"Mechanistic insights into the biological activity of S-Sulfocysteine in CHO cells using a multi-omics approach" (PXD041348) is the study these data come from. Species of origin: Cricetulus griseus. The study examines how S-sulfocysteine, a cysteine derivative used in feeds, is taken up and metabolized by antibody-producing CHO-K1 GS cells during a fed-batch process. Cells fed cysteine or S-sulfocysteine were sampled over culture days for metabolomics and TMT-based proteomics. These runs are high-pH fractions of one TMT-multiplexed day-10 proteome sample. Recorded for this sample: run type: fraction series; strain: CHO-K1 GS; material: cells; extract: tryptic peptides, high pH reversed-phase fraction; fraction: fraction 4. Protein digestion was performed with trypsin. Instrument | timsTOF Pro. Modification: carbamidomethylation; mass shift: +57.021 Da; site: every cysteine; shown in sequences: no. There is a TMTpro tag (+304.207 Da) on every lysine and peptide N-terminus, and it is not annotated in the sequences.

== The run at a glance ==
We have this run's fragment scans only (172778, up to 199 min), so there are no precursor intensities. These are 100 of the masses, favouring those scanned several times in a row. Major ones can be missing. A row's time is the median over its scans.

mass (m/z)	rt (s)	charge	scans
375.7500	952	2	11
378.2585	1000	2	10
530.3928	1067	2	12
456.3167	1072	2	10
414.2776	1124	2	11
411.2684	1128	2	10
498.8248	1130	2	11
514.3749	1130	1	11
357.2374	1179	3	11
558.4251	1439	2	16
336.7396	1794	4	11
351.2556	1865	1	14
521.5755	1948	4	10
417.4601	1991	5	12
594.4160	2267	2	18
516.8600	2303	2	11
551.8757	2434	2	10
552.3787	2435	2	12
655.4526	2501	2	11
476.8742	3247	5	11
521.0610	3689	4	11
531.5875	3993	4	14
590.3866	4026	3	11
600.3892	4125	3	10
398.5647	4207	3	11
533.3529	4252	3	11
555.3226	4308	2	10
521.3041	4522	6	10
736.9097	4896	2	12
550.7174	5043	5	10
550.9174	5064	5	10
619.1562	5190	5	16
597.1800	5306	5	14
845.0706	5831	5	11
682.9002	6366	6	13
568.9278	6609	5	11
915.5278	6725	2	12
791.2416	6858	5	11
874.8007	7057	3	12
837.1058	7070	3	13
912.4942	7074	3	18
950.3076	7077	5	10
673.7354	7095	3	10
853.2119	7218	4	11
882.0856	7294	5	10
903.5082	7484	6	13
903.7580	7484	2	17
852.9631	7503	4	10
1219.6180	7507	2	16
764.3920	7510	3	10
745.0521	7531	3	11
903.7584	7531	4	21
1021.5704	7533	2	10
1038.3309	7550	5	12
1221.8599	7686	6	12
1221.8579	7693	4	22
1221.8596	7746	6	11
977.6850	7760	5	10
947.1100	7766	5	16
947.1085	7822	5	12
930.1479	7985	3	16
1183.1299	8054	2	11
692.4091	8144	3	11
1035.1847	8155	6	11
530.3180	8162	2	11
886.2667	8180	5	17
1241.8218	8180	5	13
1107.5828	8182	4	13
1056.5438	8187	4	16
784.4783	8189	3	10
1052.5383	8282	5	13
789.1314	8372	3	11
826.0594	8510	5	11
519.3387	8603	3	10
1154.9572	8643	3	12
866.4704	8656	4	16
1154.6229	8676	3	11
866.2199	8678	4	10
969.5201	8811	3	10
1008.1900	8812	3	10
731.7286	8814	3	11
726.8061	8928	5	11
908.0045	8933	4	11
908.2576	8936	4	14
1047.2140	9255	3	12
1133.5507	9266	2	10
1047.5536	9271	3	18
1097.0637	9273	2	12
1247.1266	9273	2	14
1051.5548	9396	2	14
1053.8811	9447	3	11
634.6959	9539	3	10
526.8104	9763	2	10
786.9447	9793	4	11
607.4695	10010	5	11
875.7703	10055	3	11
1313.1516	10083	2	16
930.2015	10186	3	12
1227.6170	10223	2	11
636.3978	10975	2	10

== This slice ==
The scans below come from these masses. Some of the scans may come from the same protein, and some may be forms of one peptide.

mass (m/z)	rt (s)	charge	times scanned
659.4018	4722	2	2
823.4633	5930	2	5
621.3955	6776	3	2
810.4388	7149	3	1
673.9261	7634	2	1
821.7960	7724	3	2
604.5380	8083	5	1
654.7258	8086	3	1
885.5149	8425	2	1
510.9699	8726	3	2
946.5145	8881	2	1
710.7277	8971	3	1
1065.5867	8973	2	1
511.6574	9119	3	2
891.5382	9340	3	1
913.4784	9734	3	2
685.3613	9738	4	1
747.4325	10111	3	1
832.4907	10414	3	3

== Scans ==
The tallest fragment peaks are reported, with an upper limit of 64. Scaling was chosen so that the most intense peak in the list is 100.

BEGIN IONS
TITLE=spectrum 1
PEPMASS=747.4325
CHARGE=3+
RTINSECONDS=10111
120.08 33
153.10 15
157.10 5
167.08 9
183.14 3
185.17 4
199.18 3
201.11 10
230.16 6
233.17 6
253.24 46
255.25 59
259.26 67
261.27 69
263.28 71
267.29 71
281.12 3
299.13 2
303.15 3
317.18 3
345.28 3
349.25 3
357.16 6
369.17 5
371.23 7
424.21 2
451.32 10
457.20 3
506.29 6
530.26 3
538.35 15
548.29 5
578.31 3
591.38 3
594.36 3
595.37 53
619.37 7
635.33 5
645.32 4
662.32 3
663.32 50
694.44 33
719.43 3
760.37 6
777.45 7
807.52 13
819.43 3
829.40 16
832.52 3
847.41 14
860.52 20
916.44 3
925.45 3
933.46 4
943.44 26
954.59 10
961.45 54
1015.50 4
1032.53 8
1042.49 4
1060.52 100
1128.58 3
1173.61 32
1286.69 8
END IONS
Interpreted peaks:
120.08	immonium F
157.10	internal VG
281.12	internal PSN-H2O
299.13	internal PSN
451.32	y1
538.35	y2
548.29	b2
595.37	y3
635.33	a3
645.32	b3-H2O
663.32	b3
694.44	y4
760.37	b4
807.52	y5
829.40	b5-H2O
847.41	b5
933.46	a6
943.44	b6-H2O
954.59	y6
961.45	b6
1032.53	a7
1060.52	b7
1173.61	b8
1286.69	b9
Assignment: ENDPSNVLLFLVGSK
Reliability: 99%
Next best: n/a
Source protein: Ras-related protein Rab-34 (Rab34, G3IGH9)

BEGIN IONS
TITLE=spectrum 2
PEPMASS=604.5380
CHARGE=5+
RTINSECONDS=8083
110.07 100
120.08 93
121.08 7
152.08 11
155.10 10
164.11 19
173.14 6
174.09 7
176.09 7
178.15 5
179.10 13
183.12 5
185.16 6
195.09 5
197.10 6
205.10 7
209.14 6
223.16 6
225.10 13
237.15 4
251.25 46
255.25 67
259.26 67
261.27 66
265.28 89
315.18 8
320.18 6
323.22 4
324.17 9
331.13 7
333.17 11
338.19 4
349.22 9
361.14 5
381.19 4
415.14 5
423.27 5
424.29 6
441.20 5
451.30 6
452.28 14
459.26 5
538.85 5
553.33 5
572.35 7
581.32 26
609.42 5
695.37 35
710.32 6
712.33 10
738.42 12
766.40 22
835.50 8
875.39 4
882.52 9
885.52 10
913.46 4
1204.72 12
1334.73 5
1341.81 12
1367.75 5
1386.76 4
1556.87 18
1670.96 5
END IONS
Interpreted peaks: none made
Assignment: no reliable match

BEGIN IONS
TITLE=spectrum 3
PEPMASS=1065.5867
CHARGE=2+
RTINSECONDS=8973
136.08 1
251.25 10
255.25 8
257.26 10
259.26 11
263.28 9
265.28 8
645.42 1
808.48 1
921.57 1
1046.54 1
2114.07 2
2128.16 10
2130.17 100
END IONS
Interpreted peaks:
136.08	immonium Y
645.42	b3
808.48	b4
921.57	b5
1046.54	y9
2130.17	precursor
Assignment: NLLYIYPQSLNFANR
Reliability: 90%
Next best: n/a
Source protein: Dedicator of cytokinesis 7 (Dock7, A0A8C2MF64)

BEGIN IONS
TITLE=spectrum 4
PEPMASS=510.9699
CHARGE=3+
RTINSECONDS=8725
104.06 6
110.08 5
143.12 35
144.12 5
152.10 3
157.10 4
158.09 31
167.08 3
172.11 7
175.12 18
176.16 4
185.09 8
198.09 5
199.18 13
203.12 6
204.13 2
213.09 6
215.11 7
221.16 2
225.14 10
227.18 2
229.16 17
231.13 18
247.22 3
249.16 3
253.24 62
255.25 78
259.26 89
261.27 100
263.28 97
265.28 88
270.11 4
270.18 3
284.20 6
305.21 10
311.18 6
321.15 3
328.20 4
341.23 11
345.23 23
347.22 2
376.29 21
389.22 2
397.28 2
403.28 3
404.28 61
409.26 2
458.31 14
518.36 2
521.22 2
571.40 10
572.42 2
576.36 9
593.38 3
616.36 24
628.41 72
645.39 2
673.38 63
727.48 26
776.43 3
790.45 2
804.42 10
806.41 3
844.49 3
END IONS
Interpreted peaks:
104.06	immonium M
158.09	y1-NH3
215.11	y2-NH3
270.11	internal PDG
270.18	internal VGL
305.21	intact tag
328.20	y3-NH3
345.23	y3
376.29	a1
397.28	internal GLII
404.28	b1
458.31	y4
571.40	y5
616.36	b3
628.41	y6
645.39	a4
673.38	b4
727.48	y7
776.43	a5
804.42	b5
Assignment: VPDGMVGLIIGR
Reliability: 99%
Next best: n/a
Source protein: Far upstream element-binding protein 2 (Khsrp, A0A8C2QFZ8)

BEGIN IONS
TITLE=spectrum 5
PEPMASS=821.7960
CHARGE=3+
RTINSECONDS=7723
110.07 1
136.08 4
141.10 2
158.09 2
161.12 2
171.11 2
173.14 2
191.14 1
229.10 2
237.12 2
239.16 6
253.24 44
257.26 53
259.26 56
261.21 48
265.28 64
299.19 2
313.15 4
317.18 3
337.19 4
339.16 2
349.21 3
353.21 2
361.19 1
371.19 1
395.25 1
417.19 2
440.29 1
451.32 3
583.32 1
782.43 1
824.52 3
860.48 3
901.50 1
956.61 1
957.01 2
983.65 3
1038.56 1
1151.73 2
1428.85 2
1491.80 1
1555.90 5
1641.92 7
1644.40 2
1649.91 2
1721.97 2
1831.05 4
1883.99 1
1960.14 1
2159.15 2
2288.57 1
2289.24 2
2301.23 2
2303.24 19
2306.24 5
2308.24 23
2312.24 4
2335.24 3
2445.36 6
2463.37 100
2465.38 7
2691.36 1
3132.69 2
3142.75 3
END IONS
Interpreted peaks:
136.08	immonium Y
158.09	y1-NH3
957.01	y13(2+)
983.65	b3
1151.73	b5
1555.90	b8
1960.14	b11
2289.24	b14
Assignment: FVKPAFEQYIQPTMR
Reliability: 90%
Next best: n/a
Source protein: Uridine-cytidine kinase (Uckl1, A0A9J7JSL3)

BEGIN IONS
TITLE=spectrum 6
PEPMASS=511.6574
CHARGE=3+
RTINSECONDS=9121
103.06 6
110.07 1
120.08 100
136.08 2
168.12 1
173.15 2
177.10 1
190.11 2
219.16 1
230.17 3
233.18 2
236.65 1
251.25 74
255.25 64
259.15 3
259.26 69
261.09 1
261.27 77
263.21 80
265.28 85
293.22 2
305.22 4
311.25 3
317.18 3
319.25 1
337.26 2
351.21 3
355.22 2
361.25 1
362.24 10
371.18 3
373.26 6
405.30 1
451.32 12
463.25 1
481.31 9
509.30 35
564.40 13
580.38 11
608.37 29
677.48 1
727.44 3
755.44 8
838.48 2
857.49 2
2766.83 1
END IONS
Interpreted peaks:
120.08	immonium F
362.24	b1
451.32	y1
481.31	a2
509.30	b2
564.40	y2
580.38	a3
608.37	b3
677.48	y3
727.44	a4
755.44	b4
838.48	b5-H2O
Assignment: GFVFTLIK
Reliability: 99%
Next best: n/a
Source protein: Dedicator of cytokinesis 7 (Dock7, A0A8C2MF64)

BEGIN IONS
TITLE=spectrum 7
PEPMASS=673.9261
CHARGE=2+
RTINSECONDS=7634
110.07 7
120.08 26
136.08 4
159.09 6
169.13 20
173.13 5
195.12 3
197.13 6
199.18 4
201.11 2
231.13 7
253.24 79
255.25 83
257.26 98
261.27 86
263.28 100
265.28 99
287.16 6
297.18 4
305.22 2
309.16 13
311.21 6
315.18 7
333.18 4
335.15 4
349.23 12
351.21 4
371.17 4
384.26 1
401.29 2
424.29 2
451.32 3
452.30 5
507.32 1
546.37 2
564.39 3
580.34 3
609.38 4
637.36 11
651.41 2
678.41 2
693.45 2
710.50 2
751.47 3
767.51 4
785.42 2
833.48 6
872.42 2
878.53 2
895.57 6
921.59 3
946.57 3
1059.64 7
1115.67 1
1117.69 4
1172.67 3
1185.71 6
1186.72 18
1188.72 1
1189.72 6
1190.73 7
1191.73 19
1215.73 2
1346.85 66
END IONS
Interpreted peaks:
120.08	immonium F
384.26	y7(2+)
401.29	y3
424.29	a1
580.34	b2
637.36	b3
767.51	y7
833.48	b5
895.57	y8
946.57	b6
1059.64	b7
1346.85	precursor
Assignment: FQGPVLLIR
Reliability: 90%
Next best: n/a
Source protein: Phosphatidylserine lipase ABHD16A (Abhd16a, A0A9J7J8F5)

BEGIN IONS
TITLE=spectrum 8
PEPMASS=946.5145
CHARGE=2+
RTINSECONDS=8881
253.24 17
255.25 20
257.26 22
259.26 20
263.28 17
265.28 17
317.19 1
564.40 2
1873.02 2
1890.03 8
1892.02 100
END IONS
Interpreted peaks:
564.40	y2
1892.02	precursor
Assignment: GSWACSIFDLK
Reliability: 60%
Next best: n/a
Source protein: Dedicator of cytokinesis 7 (Dock7, A0A8C2MF64), if the peptide is right

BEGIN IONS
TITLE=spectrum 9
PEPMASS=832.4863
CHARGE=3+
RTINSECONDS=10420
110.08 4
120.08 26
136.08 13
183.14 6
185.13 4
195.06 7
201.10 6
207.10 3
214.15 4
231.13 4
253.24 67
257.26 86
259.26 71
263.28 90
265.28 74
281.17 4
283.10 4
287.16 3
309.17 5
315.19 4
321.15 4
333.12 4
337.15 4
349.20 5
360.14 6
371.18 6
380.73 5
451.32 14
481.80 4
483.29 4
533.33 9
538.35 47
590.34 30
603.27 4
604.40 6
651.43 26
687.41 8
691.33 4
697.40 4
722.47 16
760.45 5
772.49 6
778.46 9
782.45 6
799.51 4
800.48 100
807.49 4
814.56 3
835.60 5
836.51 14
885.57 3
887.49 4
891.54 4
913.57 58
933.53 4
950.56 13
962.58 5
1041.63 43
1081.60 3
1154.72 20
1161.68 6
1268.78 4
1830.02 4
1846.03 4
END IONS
Interpreted peaks:
120.08	immonium F
360.14	internal MNN
451.32	y1
533.33	b2
538.35	y2
590.34	b3
651.43	y3
687.41	b4
722.47	y4
772.49	a5
800.48	b5
836.51	y5
885.57	a6
913.57	b6
933.53	y6-NH3
950.56	y6
1041.63	b7
1081.60	y7
1154.72	b8
Assignment: IDGPLLQILFMNNAISK
Reliability: 99%
Next best: n/a
Source protein: Zinc finger CCHC domain-containing protein 8 (Zcchc8, G3H270)

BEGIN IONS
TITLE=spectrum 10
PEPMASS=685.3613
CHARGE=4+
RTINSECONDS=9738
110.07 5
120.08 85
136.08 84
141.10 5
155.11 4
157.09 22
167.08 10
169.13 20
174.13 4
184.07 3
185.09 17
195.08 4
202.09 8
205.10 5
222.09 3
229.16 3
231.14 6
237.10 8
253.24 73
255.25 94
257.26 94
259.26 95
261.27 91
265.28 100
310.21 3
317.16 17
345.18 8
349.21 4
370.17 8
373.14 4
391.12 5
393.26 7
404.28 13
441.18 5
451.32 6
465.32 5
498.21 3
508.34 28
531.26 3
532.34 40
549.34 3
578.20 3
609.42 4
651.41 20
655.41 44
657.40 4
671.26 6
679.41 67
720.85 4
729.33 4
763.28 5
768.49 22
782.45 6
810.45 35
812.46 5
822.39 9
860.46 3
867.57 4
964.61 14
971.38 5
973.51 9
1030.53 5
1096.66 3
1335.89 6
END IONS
Interpreted peaks:
120.08	immonium F
136.08	immonium Y
310.21	internal PVI
370.17	internal PSNA
404.28	b1
451.32	y1
508.34	y2
532.34	b2
651.41	a3
655.41	y3
679.41	b3
768.49	y4
782.45	a4
810.45	b4
867.57	y5
964.61	y6
973.51	b5
1030.53	b6
Assignment: VQFMYGEDPSNAMPVIFGK
Reliability: 99%
Next best: n/a
Source protein: Dedicator of cytokinesis 7 (Dock7, A0A8C2MF64)

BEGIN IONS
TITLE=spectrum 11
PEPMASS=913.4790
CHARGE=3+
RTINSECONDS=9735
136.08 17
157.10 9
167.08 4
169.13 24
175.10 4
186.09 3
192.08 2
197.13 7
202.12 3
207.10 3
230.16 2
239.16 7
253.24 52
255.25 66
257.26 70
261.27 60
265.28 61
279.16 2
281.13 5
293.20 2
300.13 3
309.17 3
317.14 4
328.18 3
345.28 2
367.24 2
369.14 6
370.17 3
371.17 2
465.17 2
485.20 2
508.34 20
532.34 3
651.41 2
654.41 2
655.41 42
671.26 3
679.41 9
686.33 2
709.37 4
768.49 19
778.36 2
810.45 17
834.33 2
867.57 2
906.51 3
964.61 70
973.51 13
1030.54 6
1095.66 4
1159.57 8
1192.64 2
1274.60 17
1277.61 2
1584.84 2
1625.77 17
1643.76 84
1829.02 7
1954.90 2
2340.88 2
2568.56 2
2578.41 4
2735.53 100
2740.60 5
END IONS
The same neutral mass as scan 10, at another charge and at about the same time. The peaks in common include scan 10's b3, b4, b5, b6, y2, y3, y4 and y6.
Interpreted peaks:
136.08	immonium Y
508.34	y2
532.34	b2
651.41	a3
655.41	y3
679.41	b3
768.49	y4
810.45	b4
964.61	y6
973.51	b5
1030.54	b6
1095.66	y7
1159.57	b7
1274.60	b8
1625.77	b12-H2O
1643.76	b12
Assignment: VQFMYGEDPSNAMPVIFGK
Reliability: 99%
Next best: n/a
Source protein: Dedicator of cytokinesis 7 (Dock7, A0A8C2MF64)

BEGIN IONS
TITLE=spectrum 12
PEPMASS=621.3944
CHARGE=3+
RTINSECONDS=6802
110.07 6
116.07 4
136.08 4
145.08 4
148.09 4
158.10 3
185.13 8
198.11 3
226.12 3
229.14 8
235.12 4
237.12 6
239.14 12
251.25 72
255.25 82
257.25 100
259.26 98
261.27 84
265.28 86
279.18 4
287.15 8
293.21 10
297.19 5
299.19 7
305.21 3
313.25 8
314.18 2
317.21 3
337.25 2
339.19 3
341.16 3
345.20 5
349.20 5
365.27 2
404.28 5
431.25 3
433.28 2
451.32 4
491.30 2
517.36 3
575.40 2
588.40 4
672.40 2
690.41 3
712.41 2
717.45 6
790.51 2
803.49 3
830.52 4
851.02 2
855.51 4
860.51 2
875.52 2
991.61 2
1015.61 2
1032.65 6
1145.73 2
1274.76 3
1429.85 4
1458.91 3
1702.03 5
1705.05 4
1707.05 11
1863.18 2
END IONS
Interpreted peaks:
305.21	intact tag
404.28	b1
451.32	y1
517.36	b2
588.40	b3
717.45	b4
790.51	y4-NH3
830.52	b5
1015.61	y6-NH3
1032.65	y6
1145.73	y7
1274.76	y8
1458.91	y10
Assignment: VLAELPQSLRK
Reliability: 90%
Next best: n/a
Source protein: Ras-related protein Rab-34 (Rab34, G3IGH9)

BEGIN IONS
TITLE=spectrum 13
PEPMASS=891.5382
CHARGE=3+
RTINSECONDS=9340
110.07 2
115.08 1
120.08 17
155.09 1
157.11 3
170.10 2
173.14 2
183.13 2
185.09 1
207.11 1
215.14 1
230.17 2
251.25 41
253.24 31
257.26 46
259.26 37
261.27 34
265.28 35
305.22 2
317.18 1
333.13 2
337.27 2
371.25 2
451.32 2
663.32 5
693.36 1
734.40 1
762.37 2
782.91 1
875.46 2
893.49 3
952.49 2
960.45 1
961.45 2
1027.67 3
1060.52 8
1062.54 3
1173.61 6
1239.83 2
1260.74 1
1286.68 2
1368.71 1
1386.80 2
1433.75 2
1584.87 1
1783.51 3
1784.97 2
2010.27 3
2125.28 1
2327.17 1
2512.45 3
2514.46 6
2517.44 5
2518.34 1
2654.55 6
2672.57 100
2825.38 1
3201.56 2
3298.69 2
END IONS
Compared with scan 1, this peptide measures about 432.32 Da heavier. Shared peaks include that scan's b3, b6, b7, b8, b9 and y1. Moved by the same mass: that scan's y3 to 1027.67 (y4 here), y5 to 1239.83 (y6 here).
Interpreted peaks:
120.08	immonium F
451.32	y1
663.32	b3
961.45	b6
1027.67	y4
1060.52	b7
1173.61	b8
1239.83	y6
1286.68	b9
1433.75	b10
2010.27	y13
2125.28	y14
2672.57	precursor
Assignment: ENDPSNVLLFLVGSKK
Reliability: 90%
Next best: n/a
Source protein: Ras-related protein Rab-34 (Rab34, G3IGH9)

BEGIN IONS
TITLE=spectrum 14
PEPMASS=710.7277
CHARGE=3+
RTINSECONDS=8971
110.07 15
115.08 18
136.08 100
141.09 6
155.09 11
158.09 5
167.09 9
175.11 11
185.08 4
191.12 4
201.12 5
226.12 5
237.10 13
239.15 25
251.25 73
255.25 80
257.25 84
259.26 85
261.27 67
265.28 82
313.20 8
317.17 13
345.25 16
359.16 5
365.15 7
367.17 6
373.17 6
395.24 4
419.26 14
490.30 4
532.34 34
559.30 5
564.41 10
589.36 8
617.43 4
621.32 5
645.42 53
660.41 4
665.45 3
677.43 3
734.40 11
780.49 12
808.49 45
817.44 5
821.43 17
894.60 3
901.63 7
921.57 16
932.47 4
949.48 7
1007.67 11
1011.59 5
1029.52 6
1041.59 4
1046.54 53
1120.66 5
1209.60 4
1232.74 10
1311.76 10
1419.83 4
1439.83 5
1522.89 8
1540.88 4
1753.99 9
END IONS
Same neutral mass as scan 3, in a different charge state and at about the same time. Recurring here: that scan's b3, b4, b5 and y9.
Interpreted peaks:
136.08	immonium Y
158.09	y1-NH3
419.26	b1
532.34	b2
617.43	a3
645.42	b3
734.40	y6
780.49	a4
808.49	b4
821.43	y7
921.57	b5
932.47	y8-NH3
949.48	y8
1029.52	y9-NH3
1046.54	y9
1209.60	y10
Assignment: NLLYIYPQSLNFANR
Reliability: 99%
Next best: n/a
Source protein: Dedicator of cytokinesis 7 (Dock7, A0A8C2MF64)

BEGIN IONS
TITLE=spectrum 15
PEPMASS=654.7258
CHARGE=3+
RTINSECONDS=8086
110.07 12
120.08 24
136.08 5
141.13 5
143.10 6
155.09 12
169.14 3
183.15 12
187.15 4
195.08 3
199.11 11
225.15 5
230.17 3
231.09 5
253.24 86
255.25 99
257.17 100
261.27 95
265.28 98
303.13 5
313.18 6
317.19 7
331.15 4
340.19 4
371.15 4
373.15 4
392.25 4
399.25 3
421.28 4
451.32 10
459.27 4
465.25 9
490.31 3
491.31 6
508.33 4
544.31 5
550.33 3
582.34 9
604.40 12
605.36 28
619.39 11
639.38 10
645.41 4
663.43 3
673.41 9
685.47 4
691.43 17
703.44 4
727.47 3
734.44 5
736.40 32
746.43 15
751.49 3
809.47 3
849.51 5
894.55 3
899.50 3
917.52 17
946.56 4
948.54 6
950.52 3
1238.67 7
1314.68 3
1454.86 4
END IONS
Interpreted peaks:
392.25	b1
451.32	y1
491.31	b2
604.40	b3
639.38	y3
663.43	a4
673.41	b4-H2O
691.43	b4
849.51	y5
899.50	b6-H2O
917.52	b6
946.56	y6
Assignment: SVLSPEVPLPGMK
Reliability: 90%
Next best: n/a
Source protein: Dedicator of cytokinesis 7 (Dock7, A0A8C2MF64)

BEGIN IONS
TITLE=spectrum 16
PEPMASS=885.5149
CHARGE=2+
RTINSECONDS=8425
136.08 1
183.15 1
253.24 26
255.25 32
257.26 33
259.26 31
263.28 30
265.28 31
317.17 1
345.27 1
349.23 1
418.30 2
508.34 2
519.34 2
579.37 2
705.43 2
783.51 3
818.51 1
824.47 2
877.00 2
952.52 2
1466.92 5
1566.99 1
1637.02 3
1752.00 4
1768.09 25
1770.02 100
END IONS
Interpreted peaks:
418.30	b1
508.34	y2
519.34	b2
579.37	y3
705.43	b3
818.51	b4
824.47	y5
877.00	precursor-NH3(2+)
952.52	y6
1770.02	precursor
Assignment: LTWLQNMAGK
Reliability: 90%
Next best: n/a
Source protein: Dedicator of cytokinesis 7 (Dock7, A0A8C2MF64)

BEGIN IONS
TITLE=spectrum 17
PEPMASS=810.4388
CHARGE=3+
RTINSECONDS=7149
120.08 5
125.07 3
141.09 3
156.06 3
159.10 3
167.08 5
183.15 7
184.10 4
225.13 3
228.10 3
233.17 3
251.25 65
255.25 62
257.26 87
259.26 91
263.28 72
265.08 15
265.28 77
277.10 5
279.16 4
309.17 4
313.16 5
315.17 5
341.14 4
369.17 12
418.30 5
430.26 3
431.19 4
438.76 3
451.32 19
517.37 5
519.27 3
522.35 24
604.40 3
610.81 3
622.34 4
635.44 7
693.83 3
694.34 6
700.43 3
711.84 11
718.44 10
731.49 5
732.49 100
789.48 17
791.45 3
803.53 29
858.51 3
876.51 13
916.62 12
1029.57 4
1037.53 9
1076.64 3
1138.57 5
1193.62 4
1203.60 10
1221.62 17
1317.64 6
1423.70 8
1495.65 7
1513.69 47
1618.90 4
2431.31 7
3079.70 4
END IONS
Interpreted peaks:
418.30	b1
451.32	y1
517.37	b2
522.35	y2
604.40	b3
635.44	y3
700.43	b4-H2O
718.44	b4
732.49	y4
789.48	b5
803.53	y5
858.51	b6-H2O
876.51	b6
916.62	y6
1076.64	y7
1221.62	b9-NH3
1513.69	b11
Assignment: IVSNASCTTDCLAPLAK
Reliability: 95%
Next best: n/a
Source protein: glyceraldehyde-3-phosphate dehydrogenase (phosphorylating) (I79_016405, G3HZA8)

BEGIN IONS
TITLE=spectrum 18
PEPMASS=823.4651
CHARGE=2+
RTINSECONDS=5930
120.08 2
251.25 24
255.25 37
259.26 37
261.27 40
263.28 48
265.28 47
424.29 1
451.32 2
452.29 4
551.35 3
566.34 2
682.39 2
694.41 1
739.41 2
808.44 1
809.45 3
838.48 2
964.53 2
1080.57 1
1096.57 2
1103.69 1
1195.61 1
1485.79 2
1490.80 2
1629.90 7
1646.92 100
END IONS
Interpreted peaks:
120.08	immonium F
424.29	a1
451.32	y1
452.29	b1
551.35	b2
566.34	y2
682.39	b3
694.41	y3
739.41	b4
808.44	y4
838.48	b5
964.53	y6
1080.57	b7
1195.61	b8
Assignment: FVMGVNQN(deam)K
Reliability: 85%
Next best: n/a
Source protein: glyceraldehyde-3-phosphate dehydrogenase (phosphorylating) (I79_016405, G3HZA8)

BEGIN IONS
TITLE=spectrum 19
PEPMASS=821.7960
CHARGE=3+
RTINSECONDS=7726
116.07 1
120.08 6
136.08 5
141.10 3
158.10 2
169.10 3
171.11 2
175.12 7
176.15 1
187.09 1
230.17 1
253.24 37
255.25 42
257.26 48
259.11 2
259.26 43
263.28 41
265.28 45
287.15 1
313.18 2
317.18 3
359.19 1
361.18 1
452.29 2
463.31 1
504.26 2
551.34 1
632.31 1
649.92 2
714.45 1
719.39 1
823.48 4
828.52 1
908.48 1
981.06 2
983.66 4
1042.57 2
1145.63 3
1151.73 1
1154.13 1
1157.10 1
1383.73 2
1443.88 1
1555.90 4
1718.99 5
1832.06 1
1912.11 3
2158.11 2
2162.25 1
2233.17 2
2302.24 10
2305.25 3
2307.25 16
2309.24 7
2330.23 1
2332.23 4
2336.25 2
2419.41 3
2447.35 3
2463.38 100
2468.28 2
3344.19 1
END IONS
The same precursor as scan 5 and at about the same time. The peaks in common include scan 5's b3, b5 and b8.
Interpreted peaks:
120.08	immonium F
136.08	immonium Y
158.10	y1-NH3
175.12	y1
452.29	b1
504.26	y4
551.34	b2
632.31	y5
649.92	b6(2+)
908.48	y7
983.66	b3
1151.73	b5
1555.90	b8
1718.99	b9
1832.06	b10
2463.38	precursor
Assignment: FVKPAFEQYIQPTMR
Reliability: 90%
Next best: n/a
Source protein: Uridine-cytidine kinase (Uckl1, A0A9J7JSL3)

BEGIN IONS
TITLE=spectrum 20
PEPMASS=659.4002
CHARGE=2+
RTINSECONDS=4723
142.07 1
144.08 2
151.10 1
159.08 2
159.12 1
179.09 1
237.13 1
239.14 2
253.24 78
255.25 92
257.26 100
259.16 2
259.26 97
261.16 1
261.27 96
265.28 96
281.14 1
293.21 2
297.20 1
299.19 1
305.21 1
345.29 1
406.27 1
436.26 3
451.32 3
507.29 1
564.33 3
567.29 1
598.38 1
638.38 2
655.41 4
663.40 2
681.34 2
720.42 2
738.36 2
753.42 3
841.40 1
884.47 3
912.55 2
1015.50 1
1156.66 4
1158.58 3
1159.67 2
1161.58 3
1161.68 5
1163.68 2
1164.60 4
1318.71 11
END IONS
Interpreted peaks:
305.21	intact tag
451.32	y1
564.33	b3
598.38	y2
638.38	y3-NH3
655.41	y3
663.40	b4
720.42	b5
912.55	y6
Assignment: TGTVGFK
Reliability: 90%
Next best: n/a
Source protein: Ras-related protein Rab-34 (Rab34, G3IGH9)

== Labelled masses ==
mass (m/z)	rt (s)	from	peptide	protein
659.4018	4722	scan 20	TGTVGFK	Rab34
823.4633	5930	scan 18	FVMGVNQN(deam)K	glyceraldehyde-3-phosphate dehydrogenase (phosphorylating) (G3HZA8)
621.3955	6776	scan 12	VLAELPQSLRK	Rab34
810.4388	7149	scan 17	IVSNASCTTDCLAPLAK	glyceraldehyde-3-phosphate dehydrogenase (phosphorylating) (G3HZA8)
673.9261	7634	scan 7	FQGPVLLIR	Abhd16a
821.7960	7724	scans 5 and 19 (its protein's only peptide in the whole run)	FVKPAFEQYIQPTMR	Uckl1 (rests on one peptide)
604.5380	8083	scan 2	unlabelled	-
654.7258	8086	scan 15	SVLSPEVPLPGMK	Dock7
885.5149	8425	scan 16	LTWLQNMAGK	Dock7
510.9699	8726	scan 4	VPDGMVGLIIGR	Khsrp
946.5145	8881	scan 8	GSWACSIFDLK (uncertain)	Dock7, if the peptide is right
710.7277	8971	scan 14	NLLYIYPQSLNFANR	Dock7
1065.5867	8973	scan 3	NLLYIYPQSLNFANR	Dock7
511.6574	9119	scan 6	GFVFTLIK	Dock7
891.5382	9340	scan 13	ENDPSNVLLFLVGSKK	Rab34
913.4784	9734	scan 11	VQFMYGEDPSNAMPVIFGK	Dock7
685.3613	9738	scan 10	VQFMYGEDPSNAMPVIFGK	Dock7
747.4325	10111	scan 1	ENDPSNVLLFLVGSK	Rab34
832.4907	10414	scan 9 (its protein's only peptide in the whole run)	IDGPLLQILFMNNAISK	Zcchc8 (rests on one peptide)

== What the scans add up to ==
- Scans 1, 12, 13 and 20: 4 peptides of Ras-related protein Rab-34 (Rab34, G3IGH9). These scans cover residues 12-22, 45-51 and 153-168 of its 259 residues.
- Scans 3, 6, 10, 11, 14, 15 and 16: 5 peptides of Dedicator of cytokinesis 7 (Dock7, A0A8C2MF64). These scans cover residues 562-576, 587-605, 699-711, 1087-1094 and 1678-1687 of its 2130 residues. Scan 8 may belong here too.
- Scans 17 and 18: 2 peptides of glyceraldehyde-3-phosphate dehydrogenase (phosphorylating) (I79_016405, G3HZA8). These scans cover residues 2-10 and 17-33 of its 206 residues.